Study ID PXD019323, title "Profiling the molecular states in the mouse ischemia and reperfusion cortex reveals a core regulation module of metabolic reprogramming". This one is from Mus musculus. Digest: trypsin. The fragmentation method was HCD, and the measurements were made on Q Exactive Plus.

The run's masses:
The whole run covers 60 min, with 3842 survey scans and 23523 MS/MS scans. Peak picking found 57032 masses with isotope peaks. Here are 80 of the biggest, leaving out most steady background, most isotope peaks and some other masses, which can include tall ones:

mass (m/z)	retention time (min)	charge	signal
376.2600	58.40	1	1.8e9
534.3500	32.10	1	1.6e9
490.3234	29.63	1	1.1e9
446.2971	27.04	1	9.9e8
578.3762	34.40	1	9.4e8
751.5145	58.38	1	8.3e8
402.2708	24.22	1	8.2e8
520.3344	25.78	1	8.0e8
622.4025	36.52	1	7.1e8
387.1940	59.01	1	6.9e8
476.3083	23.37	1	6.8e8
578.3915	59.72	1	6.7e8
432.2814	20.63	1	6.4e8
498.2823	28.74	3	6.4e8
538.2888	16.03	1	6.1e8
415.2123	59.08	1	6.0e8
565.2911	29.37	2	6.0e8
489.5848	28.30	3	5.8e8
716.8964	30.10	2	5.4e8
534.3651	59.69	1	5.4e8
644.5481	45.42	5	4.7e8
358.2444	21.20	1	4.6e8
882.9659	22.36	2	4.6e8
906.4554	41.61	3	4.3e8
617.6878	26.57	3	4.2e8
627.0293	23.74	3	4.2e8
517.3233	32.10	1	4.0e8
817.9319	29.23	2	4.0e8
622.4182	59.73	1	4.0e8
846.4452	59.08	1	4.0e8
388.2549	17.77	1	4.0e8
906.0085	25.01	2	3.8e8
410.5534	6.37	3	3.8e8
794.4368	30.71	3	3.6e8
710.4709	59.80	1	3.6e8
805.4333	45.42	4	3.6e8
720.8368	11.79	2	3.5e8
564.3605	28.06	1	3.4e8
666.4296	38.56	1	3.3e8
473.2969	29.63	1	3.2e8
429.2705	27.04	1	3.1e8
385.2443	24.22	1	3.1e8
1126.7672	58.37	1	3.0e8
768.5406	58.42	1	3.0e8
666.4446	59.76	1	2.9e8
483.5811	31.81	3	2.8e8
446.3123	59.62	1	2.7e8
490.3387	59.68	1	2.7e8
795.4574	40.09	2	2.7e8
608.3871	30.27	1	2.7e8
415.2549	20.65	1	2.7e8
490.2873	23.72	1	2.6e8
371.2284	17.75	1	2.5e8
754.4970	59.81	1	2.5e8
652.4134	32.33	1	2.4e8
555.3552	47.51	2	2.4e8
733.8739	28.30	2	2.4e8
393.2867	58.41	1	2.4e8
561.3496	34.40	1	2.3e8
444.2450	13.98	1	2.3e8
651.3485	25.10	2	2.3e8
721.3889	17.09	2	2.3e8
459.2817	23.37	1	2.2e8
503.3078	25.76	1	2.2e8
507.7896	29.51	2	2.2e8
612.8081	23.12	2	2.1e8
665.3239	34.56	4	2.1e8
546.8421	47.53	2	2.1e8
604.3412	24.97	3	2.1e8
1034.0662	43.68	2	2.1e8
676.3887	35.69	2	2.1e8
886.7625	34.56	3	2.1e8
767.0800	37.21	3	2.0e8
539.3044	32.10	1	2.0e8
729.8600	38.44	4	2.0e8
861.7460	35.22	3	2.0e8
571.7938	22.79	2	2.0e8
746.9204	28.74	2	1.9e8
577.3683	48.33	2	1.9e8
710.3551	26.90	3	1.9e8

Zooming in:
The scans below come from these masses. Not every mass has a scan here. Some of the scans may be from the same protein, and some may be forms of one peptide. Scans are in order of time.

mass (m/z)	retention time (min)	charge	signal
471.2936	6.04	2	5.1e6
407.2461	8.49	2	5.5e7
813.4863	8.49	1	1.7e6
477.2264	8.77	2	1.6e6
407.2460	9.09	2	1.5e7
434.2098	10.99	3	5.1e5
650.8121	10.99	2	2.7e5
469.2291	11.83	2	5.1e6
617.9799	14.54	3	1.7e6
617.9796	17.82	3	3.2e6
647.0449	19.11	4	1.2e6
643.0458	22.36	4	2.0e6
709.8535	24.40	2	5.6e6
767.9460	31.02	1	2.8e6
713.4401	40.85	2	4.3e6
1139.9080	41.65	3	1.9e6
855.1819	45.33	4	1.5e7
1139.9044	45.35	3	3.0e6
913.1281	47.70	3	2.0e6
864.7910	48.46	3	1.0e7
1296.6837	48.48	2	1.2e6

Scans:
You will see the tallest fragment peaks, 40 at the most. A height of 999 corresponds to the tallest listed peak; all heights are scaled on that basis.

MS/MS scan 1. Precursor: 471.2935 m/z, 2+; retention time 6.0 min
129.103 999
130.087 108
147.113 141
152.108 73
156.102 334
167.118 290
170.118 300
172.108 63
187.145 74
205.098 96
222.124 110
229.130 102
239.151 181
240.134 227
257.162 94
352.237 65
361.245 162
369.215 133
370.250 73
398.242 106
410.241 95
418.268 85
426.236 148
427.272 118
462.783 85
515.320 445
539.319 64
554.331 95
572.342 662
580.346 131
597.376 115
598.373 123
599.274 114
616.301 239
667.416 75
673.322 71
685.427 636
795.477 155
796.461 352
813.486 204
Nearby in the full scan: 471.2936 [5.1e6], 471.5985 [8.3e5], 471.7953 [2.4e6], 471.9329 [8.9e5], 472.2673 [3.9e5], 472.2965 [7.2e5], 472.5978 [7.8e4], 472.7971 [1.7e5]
Proposed peptide: KQLGPGK[+86.0368]K [90%]
From: Excitatory amino acid transporter 2 (Slc1a2, P43006)
Annotation:
129.103	y1-H2O
572.342	y5
685.427	y6
515.320	y4
796.461	y7-NH3
240.134	b2-NH3
813.486	y7
239.151	b2-H2O
361.245	y2
795.477	b7
426.236	int(GPGK[+86.0368])
147.113	y1
369.215	int(PGK[+86.0368])
427.272	b4
130.087	y1-NH3
398.242	b7++
410.241	b4-NH3
257.162	b2
418.268	y3
462.783	parent-NH3++
370.250	b3
352.237	b3-H2O

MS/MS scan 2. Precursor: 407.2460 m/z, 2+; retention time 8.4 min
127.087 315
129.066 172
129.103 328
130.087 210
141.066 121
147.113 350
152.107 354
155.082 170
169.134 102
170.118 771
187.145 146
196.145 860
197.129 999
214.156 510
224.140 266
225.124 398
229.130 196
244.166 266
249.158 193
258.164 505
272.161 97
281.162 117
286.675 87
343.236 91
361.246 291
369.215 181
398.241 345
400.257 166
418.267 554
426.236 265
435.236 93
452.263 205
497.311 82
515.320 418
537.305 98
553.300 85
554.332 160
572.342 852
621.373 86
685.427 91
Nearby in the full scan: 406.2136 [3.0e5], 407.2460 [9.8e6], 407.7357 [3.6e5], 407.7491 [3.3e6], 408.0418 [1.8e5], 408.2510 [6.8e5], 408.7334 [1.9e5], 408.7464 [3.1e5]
Against scan 1, this peptide measures about 128.10 Da lighter. The peaks in common include scan 1's y1, y2, y3, y4, y5 and y6.
Proposed peptide: QLGPGK[+86.0368]K [90%]
From: Excitatory amino acid transporter 2 (Slc1a2, P43006)
Annotation:
572.342	y5
418.267	y3
214.156	a2
258.164	y4++
515.320	y4
225.124	b2-NH3
147.113	y1
398.241	parent-H2O++
129.103	y1-H2O
127.087	int(GP-CO)
361.246	y2
244.166	int(GK[+86.0368]-CO)
224.140	b2-H2O
426.236	int(GPGK[+86.0368])
130.087	y1-NH3
369.215	int(PGK[+86.0368])
155.082	int(GP)
400.257	y3-H2O
281.162	b3-H2O
272.161	int(GK[+86.0368])
435.236	b5-H2O
343.236	y2-H2O
685.427	y6
286.675	y5++
497.311	y4-H2O

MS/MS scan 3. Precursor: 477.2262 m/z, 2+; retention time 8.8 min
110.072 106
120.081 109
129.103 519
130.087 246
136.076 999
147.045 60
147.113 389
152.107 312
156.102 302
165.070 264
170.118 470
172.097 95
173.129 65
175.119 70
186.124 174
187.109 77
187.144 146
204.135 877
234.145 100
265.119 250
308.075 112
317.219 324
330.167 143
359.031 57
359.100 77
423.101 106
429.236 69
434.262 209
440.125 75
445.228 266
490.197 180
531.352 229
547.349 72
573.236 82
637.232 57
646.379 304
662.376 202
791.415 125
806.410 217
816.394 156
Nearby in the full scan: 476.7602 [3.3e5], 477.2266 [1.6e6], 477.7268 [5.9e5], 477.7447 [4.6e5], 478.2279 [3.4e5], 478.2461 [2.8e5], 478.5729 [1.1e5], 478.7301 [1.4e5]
Proposed peptide: M[+15.9949]C[+57.0215]DK[+86.0368]LGK [90%]
From: Excitatory amino acid transporter 2 (Slc1a2, P43006)
Annotation:
204.135	y2
129.103	y1-H2O
147.113	y1
317.219	y3
646.379	y5
445.228	parent-CH4SO++
130.087	y1-NH3
531.352	y4
806.410	y6
490.197	int(C[+57.0215]DK[+86.0368])
186.124	y2-H2O
308.075	b2
423.101	b3
573.236	b4-CH4SO
359.100	b3-CH4SO
187.109	y2-NH3
637.232	b4

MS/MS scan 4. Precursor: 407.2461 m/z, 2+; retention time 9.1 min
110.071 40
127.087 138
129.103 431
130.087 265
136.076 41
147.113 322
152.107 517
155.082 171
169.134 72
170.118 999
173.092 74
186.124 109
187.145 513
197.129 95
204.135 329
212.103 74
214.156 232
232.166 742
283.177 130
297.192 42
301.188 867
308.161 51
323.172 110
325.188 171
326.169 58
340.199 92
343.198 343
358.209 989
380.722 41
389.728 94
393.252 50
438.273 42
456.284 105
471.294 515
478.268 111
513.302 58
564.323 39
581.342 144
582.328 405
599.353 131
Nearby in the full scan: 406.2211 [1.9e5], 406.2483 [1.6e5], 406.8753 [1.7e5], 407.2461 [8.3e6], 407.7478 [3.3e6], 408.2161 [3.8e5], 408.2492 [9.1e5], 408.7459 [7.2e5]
Proposed peptide: K[+86.0368]QLGPGK [90%]
From: Excitatory amino acid transporter 2 (Slc1a2, P43006)
Annotation:
358.209	y4
301.188	y3
471.294	y5
187.145	a1
129.103	y1-H2O
582.328	y6-NH3
343.198	b2
204.135	y2
147.113	y1
130.087	y1-NH3
155.082	int(GP)
325.188	b2-H2O
127.087	int(GP-CO)
599.353	y6
283.177	y3-H2O
186.124	y2-H2O
456.284	b3
340.199	y4-H2O
212.103	int(GPG)
513.302	b4
326.169	b2-NH3
438.273	b3-H2O

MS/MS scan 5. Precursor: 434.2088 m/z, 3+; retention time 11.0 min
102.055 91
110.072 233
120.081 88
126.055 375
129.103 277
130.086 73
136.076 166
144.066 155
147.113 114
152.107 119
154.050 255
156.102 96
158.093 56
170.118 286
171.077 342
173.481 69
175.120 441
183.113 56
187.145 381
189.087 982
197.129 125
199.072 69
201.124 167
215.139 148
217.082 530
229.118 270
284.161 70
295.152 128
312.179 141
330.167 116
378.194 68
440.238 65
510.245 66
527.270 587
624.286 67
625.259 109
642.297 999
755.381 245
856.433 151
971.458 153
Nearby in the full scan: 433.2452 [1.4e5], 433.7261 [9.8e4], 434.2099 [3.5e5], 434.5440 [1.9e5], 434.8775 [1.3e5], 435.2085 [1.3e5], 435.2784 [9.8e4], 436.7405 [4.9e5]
Proposed peptide: SELDTIDSQHR [99%]
From: Excitatory amino acid transporter 2 (Slc1a2, P43006)
Annotation:
642.297	y5
189.087	a2
527.270	y4
217.082	b2
175.120	y1
187.145	int(TI-CO)
229.118	int(LD)
755.381	y6
110.072	Imm-H
201.124	int(LD-CO)
971.458	y8
856.433	y7
215.139	int(TI)
312.179	y2
295.152	y2-NH3
197.129	int(TI-H2O)
330.167	b3
102.055	Imm-E
199.072	b2-H2O
378.194	y6++
624.286	y5-H2O
510.245	y4-NH3
440.238	y3
158.093	y1-NH3

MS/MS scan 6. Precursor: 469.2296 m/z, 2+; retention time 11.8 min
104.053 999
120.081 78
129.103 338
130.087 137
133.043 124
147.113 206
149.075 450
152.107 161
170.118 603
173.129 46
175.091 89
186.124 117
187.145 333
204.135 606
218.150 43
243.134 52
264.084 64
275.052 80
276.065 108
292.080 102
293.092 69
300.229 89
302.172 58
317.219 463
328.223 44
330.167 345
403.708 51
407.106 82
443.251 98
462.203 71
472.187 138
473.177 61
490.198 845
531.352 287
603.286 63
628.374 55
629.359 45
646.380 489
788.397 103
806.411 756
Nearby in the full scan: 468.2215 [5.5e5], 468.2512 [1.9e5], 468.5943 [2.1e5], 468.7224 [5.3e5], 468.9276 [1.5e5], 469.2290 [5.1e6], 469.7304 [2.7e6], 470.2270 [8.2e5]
Relative to scan 3, this peptide measures about 15.99 Da lighter. Shared peaks include that scan's y1, y2, y3, y4, y5 and y6. Shifted by that mass: scan 3's b2 to 292.080, b3 to 407.106.
Proposed peptide: MC[+57.0215]DK[+86.0368]LGK [90%]
From: Excitatory amino acid transporter 2 (Slc1a2, P43006)
Annotation:
104.053	Imm-M
490.198	int(C[+57.0215]DK[+86.0368])
806.411	y6
204.135	y2
646.380	y5
317.219	y3
330.167	int(DK[+86.0368])
129.103	y1-H2O
531.352	y4
147.113	y1
130.087	y1-NH3
133.043	Imm-C(cam)
186.124	y2-H2O
276.065	int(C[+57.0215]D)
788.397	y6-H2O
292.080	b2
443.251	int(DK[+86.0368]L)
300.229	int(K[+86.0368]L-CO)
407.106	b3
264.084	a2
603.286	int(C[+57.0215]DK[+86.0368]L)
302.172	int(DK[+86.0368]-CO)
628.374	y5-H2O
403.708	y6++
629.359	y5-NH3
328.223	int(K[+86.0368]L)

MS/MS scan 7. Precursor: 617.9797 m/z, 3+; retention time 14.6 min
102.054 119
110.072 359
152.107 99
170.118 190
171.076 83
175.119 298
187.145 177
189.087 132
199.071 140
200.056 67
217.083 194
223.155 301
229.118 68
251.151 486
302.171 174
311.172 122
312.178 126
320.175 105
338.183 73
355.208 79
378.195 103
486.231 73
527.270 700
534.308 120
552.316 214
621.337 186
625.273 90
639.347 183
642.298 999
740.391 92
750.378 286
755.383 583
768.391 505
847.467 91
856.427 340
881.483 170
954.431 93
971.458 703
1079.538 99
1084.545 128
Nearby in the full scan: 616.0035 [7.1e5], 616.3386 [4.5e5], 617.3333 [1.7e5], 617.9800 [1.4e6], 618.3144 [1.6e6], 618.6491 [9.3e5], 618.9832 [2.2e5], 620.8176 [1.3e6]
Compared with scan 5, this peptide measures about 551.31 Da heavier. Recurring here: scan 5's y1, y2, y4, y5, y6, y6++, y7 and y8. Shifted by that mass: scan 5's b2 to 768.391 (b6 here), b3 to 881.483 (b7 here).
Proposed peptide: HLSK[+86.0368]SELDTIDSQHR [90%]
From: Excitatory amino acid transporter 2 (Slc1a2, P43006)
Annotation:
642.298	y5
971.458	y8
527.270	y4
755.383	y6
768.391	b6
251.151	b2
110.072	Imm-H
856.427	y7
223.155	a2
175.119	y1
750.378	b6-H2O
552.316	b4
217.083	int(SE)
621.337	b5-H2O
639.347	b5
302.171	int(SK[+86.0368])
881.483	b7
199.071	int(SE-H2O)
189.087	int(SE-CO)
1084.545	y9
312.178	y2
311.172	b5-H2O++
534.308	b4-H2O
102.054	Imm-E
320.175	b5++
378.195	y6++
1079.538	b9-H2O
954.431	y8-NH3
740.391	a6
625.273	y5-NH3
338.183	b3
486.231	y8++
229.118	int(LD)

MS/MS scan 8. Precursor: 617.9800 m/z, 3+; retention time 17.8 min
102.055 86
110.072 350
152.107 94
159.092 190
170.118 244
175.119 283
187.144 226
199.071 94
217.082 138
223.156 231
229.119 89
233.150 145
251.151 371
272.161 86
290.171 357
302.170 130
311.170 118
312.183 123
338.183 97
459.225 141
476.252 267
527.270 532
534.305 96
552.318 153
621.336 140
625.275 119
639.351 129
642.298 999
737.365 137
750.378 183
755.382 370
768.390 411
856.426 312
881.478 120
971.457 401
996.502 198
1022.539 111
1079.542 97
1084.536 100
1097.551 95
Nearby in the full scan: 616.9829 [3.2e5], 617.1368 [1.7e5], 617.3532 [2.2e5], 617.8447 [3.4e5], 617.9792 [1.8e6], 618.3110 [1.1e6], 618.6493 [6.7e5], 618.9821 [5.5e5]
Same precursor as scan 7, but 3 min later. The peaks in common include scan 7's b7, y1, y4, y5, y6, y7, y8 and y9.
Proposed peptide: HLSK[+86.0368]SELDTIDSQHR [90%]
From: Excitatory amino acid transporter 2 (Slc1a2, P43006)
Annotation:
642.298	y5
527.270	y4
768.390	b6
971.457	y8
251.151	b2
755.382	y6
110.072	Imm-H
856.426	y7
175.119	y1
223.156	a2
996.502	b8
750.378	b6-H2O
552.318	b4
621.336	b5-H2O
217.082	int(SE)
737.365	y6-H2O
302.170	int(SK[+86.0368])
639.351	b5
881.478	b7
625.275	y5-NH3
311.170	b5-H2O++
1084.536	y9
1079.542	b9-H2O
338.183	b3
534.305	b4-H2O
1097.551	b9
199.071	int(SE-H2O)
229.119	int(LD)
102.055	Imm-E

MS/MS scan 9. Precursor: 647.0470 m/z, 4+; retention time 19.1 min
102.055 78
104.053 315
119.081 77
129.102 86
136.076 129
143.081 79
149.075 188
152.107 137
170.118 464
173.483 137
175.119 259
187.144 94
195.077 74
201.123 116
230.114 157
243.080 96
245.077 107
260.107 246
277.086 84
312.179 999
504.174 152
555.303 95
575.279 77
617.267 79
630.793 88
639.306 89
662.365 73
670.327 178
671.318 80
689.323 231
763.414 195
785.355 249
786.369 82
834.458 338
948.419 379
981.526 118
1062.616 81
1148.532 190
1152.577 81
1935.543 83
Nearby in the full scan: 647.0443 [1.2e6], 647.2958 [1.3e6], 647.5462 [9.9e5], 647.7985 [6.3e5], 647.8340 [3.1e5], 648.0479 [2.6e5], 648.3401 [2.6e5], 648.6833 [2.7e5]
Proposed peptide: MQEDIEM[+15.9949]TK[+86.0368]TQSIYDDKN[+0.9840]HR [40%]
From: Excitatory amino acid transporter 2 (Slc1a2, P43006), if the peptide is right
Annotation:
312.179	y2
948.419	y7
104.053	Imm-M
175.119	y1
785.355	y6
260.107	b2
689.323	y11++
1148.532	y9
670.327	y5
230.114	int(TQ)
504.174	b4
136.076	Imm-Y
201.123	int(SI)
245.077	int(ED)
243.080	b2-NH3
555.303	y4
277.086	int(EM[+15.9949])
617.267	b5
102.055	Imm-E

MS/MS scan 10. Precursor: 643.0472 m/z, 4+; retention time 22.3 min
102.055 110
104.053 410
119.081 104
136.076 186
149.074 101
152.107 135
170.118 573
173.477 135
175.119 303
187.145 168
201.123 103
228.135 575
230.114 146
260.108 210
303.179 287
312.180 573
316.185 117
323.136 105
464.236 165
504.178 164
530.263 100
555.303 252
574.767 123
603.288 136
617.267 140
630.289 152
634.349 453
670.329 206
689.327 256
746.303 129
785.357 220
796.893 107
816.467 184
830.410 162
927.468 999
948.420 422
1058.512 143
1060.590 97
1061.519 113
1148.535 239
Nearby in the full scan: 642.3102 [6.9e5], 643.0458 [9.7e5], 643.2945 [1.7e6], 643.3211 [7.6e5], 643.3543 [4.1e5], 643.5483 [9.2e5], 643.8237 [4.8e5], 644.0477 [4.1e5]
Proposed peptide: MQEDIEMTK[+86.0368]TQSIYDDKN[+0.9840]HR [40%]
From: Excitatory amino acid transporter 2 (Slc1a2, P43006), if the peptide is right
Annotation:
312.180	y2
948.420	y7
104.053	Imm-M
175.119	y1
689.327	y11++
555.303	y4
1148.535	y9
785.357	y6
260.108	b2
670.329	y5
136.076	Imm-Y
504.178	b4
630.289	y10-NH3++
230.114	int(TQ)
617.267	b5
746.303	b6
574.767	y9++
316.185	int(TK[+86.0368])
102.055	Imm-E
201.123	int(SI)

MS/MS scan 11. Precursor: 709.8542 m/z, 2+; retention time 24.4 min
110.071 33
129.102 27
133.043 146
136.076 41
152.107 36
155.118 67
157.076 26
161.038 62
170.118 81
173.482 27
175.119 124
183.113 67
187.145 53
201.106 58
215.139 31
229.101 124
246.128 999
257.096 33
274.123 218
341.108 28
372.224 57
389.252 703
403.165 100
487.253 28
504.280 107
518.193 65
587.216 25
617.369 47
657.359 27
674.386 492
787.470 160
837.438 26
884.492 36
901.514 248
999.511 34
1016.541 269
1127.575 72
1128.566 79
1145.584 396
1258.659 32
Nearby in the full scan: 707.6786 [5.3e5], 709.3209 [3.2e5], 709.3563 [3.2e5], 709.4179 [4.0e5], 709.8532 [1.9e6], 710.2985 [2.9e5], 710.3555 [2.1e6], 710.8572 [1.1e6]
Proposed peptide: C[+57.0215]LEDNLGIDK[+86.0368]R [90%]
From: Excitatory amino acid transporter 2 (Slc1a2, P43006)
Annotation:
246.128	a2
389.252	y2
674.386	y5
1145.584	y9
1016.541	y8
901.514	y7
274.123	b2
787.470	y6
133.043	a1
175.119	y1
504.280	y3
403.165	b3
1128.566	y9-NH3
1127.575	y9-H2O
518.193	b4
372.224	y2-NH3
617.369	y4
884.492	y7-NH3
999.511	y8-NH3
1258.659	y10
487.253	y3-NH3
657.359	y5-NH3

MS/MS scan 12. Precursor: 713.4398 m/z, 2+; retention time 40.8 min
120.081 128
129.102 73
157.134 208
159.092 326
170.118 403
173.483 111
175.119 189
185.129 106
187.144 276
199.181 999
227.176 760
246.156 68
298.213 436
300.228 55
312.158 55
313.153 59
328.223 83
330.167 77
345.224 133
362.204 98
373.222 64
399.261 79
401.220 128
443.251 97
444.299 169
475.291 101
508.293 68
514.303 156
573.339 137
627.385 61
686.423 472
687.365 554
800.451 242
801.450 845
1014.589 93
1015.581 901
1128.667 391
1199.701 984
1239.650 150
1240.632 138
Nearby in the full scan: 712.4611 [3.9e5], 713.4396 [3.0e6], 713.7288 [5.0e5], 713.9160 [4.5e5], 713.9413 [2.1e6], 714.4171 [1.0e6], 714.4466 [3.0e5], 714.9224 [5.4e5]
Proposed peptide: IIAIK[+86.0368]DLEVVAR [90%]
From: Excitatory amino acid transporter 2 (Slc1a2, P43006)
Annotation:
199.181	a2
1199.701	y10
1015.581	y8
801.450	y7
227.176	b2
686.423	y6
298.213	b3
1128.667	y9
157.134	int(IA-CO)
175.119	y1
444.299	y4
573.339	y5
345.224	y3
185.129	int(IA)
443.251	int(IK[+86.0368]D)
328.223	int(IK[+86.0368])
399.261	int(AIK[+86.0368])
330.167	int(K[+86.0368]D)
246.156	y2
508.293	y8++
300.228	int(IK[+86.0368]-CO)

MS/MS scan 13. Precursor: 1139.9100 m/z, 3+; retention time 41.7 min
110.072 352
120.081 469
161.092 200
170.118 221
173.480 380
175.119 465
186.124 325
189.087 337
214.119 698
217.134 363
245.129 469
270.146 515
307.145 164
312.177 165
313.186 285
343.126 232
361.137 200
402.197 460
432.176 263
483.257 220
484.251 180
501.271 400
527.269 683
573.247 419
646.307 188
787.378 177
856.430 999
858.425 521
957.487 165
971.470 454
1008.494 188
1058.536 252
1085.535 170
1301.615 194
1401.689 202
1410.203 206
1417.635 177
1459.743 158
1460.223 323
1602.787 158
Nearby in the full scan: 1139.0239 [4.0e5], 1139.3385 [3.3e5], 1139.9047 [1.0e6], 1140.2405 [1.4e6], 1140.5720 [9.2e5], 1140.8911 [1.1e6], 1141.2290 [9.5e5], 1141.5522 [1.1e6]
Proposed peptide: no peptide assigned

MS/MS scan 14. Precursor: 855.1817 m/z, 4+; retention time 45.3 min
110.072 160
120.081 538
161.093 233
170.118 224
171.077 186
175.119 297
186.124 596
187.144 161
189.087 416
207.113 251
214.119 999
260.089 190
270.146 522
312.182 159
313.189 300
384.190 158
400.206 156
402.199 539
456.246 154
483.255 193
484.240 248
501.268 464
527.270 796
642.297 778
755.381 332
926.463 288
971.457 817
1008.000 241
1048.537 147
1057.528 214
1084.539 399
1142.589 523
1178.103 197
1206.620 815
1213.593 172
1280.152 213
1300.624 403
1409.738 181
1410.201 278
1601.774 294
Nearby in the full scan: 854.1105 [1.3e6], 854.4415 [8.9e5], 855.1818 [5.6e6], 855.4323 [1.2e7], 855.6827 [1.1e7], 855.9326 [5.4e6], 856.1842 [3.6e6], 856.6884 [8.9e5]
Relative to scan 8, the neutral mass is about 1565.78 Da heavier. Shared peaks include that scan's y1, y4, y5, y6, y8 and y9.
Proposed peptide: TSVNVVGDSFGAGIVYHLSK[+86.0368]SELDTIDSQHR [90%]
From: Excitatory amino acid transporter 2 (Slc1a2, P43006)
Annotation:
214.119	int(VN)
971.457	y8
1206.620	y21++
527.270	y4
642.297	y5
186.124	int(VN-CO)
402.199	b4
120.081	Imm-F
1142.589	y19++
270.146	b3-H2O
501.268	b5
189.087	b2
1300.624	y11
1084.539	y9
755.381	y6
313.189	int(VNV)
175.119	y1
1601.774	y13
926.463	y15++
484.240	b5-NH3
1008.000	y16++
161.093	a2
1057.528	y17++
1280.152	y22++
1178.103	y20++
483.255	b5-H2O
260.089	int(GDS)
171.077	b2-H2O
1213.593	y10
110.072	Imm-H
312.182	y2
384.190	b4-H2O
1048.537	y17-H2O++

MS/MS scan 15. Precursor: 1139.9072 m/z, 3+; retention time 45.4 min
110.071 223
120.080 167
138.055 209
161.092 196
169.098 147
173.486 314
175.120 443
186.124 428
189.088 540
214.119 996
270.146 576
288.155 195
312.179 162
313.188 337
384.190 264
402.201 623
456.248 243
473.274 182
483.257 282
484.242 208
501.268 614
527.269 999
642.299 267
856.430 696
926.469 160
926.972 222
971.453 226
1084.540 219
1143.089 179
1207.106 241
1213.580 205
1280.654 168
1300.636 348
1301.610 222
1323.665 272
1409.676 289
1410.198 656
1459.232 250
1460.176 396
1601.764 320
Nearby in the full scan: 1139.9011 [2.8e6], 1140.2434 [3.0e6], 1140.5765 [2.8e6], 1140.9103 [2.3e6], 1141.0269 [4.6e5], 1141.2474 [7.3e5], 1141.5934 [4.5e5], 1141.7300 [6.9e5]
Same neutral mass as scan 14, at another charge and at about the same time. Shared peaks include that scan's y4, y5, y8, y9, y10, y11, y13 and y15++.
Proposed peptide: TSVNVVGDSFGAGIVYHLSK[+86.0368]SELDTIDSQHR [85%]
From: Excitatory amino acid transporter 2 (Slc1a2, P43006)
Annotation:
527.269	y4
214.119	int(VN)
856.430	y7
402.201	b4
501.268	b5
270.146	b3-H2O
189.088	b2
175.120	y1
186.124	int(VN-CO)
1300.636	y11
313.188	int(VNV)
1601.764	y13
1409.676	y25++
483.257	b5-H2O
1323.665	y23++
642.299	y5
384.190	b4-H2O
1459.232	y26++
971.453	y8
110.071	Imm-H
926.972	y15++ 13C
1084.540	y9
484.242	b5-NH3
1213.580	y10
161.092	a2
288.155	b3
473.274	a5
120.080	Imm-F
312.179	y2
926.469	y15++

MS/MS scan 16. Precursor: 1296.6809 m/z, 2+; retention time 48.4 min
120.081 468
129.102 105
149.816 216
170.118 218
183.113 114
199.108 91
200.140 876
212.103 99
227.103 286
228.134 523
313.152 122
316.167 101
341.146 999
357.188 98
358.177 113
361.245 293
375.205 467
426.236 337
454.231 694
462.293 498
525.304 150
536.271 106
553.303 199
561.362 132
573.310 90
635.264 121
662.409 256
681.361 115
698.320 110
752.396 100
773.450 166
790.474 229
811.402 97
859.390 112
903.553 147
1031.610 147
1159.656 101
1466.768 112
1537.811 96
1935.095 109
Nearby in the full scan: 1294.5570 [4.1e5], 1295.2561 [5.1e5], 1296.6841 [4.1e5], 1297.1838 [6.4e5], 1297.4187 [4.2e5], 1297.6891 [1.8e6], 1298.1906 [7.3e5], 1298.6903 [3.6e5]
Proposed peptide: NLFPENLVQAC[+57.0215]FQQIQTVTK[+86.0368]K [90%]
From: Excitatory amino acid transporter 2 (Slc1a2, P43006)
Annotation:
341.146	int(PEN)
200.140	a2
454.231	int(PENL)
228.134	b2
462.293	y3
120.081	Imm-F
375.205	b3
361.245	y2
227.103	int(PE)
662.409	y5
790.474	y6
903.553	y7
1031.610	y8
561.362	y4
681.361	int(PENLVQ)
358.177	b3-NH3
1466.768	y11
698.320	b6-NH3
129.102	y1-H2O
811.402	b7-NH3
1537.811	y12
199.108	int(PE-CO)

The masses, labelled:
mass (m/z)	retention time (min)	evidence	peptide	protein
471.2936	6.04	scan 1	KQLGPGK[+86.0368]K	Slc1a2
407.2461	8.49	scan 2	QLGPGK[+86.0368]K	Slc1a2
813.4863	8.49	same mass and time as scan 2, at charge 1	QLGPGK[+86.0368]K	Slc1a2
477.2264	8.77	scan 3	M[+15.9949]C[+57.0215]DK[+86.0368]LGK	Slc1a2
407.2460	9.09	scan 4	K[+86.0368]QLGPGK	Slc1a2
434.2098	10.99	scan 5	SELDTIDSQHR	Slc1a2
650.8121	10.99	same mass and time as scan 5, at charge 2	SELDTIDSQHR	Slc1a2
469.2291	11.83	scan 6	MC[+57.0215]DK[+86.0368]LGK	Slc1a2
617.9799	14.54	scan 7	HLSK[+86.0368]SELDTIDSQHR	Slc1a2
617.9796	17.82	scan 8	HLSK[+86.0368]SELDTIDSQHR	Slc1a2
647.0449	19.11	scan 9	MQEDIEM[+15.9949]TK[+86.0368]TQSIYDDKN[+0.9840]HR (only a guess)	Slc1a2, if the peptide is right
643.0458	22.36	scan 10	MQEDIEMTK[+86.0368]TQSIYDDKN[+0.9840]HR (only a guess)	Slc1a2, if the peptide is right
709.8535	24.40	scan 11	C[+57.0215]LEDNLGIDK[+86.0368]R	Slc1a2
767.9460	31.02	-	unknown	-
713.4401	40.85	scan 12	IIAIK[+86.0368]DLEVVAR	Slc1a2
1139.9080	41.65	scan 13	unknown	-
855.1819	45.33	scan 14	TSVNVVGDSFGAGIVYHLSK[+86.0368]SELDTIDSQHR	Slc1a2
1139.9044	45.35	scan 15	TSVNVVGDSFGAGIVYHLSK[+86.0368]SELDTIDSQHR	Slc1a2
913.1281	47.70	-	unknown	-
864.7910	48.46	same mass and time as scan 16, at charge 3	NLFPENLVQAC[+57.0215]FQQIQTVTK[+86.0368]K	Slc1a2
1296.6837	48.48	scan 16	NLFPENLVQAC[+57.0215]FQQIQTVTK[+86.0368]K	Slc1a2

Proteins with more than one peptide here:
- Scans 1, 2, 3, 4, 5, 6, 7, 8, 11, 12, 14, 15 and 16: 10 peptides of Excitatory amino acid transporter 2 (Slc1a2, P43006). These scans cover residues 37-43, 151-158, 174-194, 299-310, 373-383 and 478-508 of its 572 residues. Scans 9 and 10 may belong here too.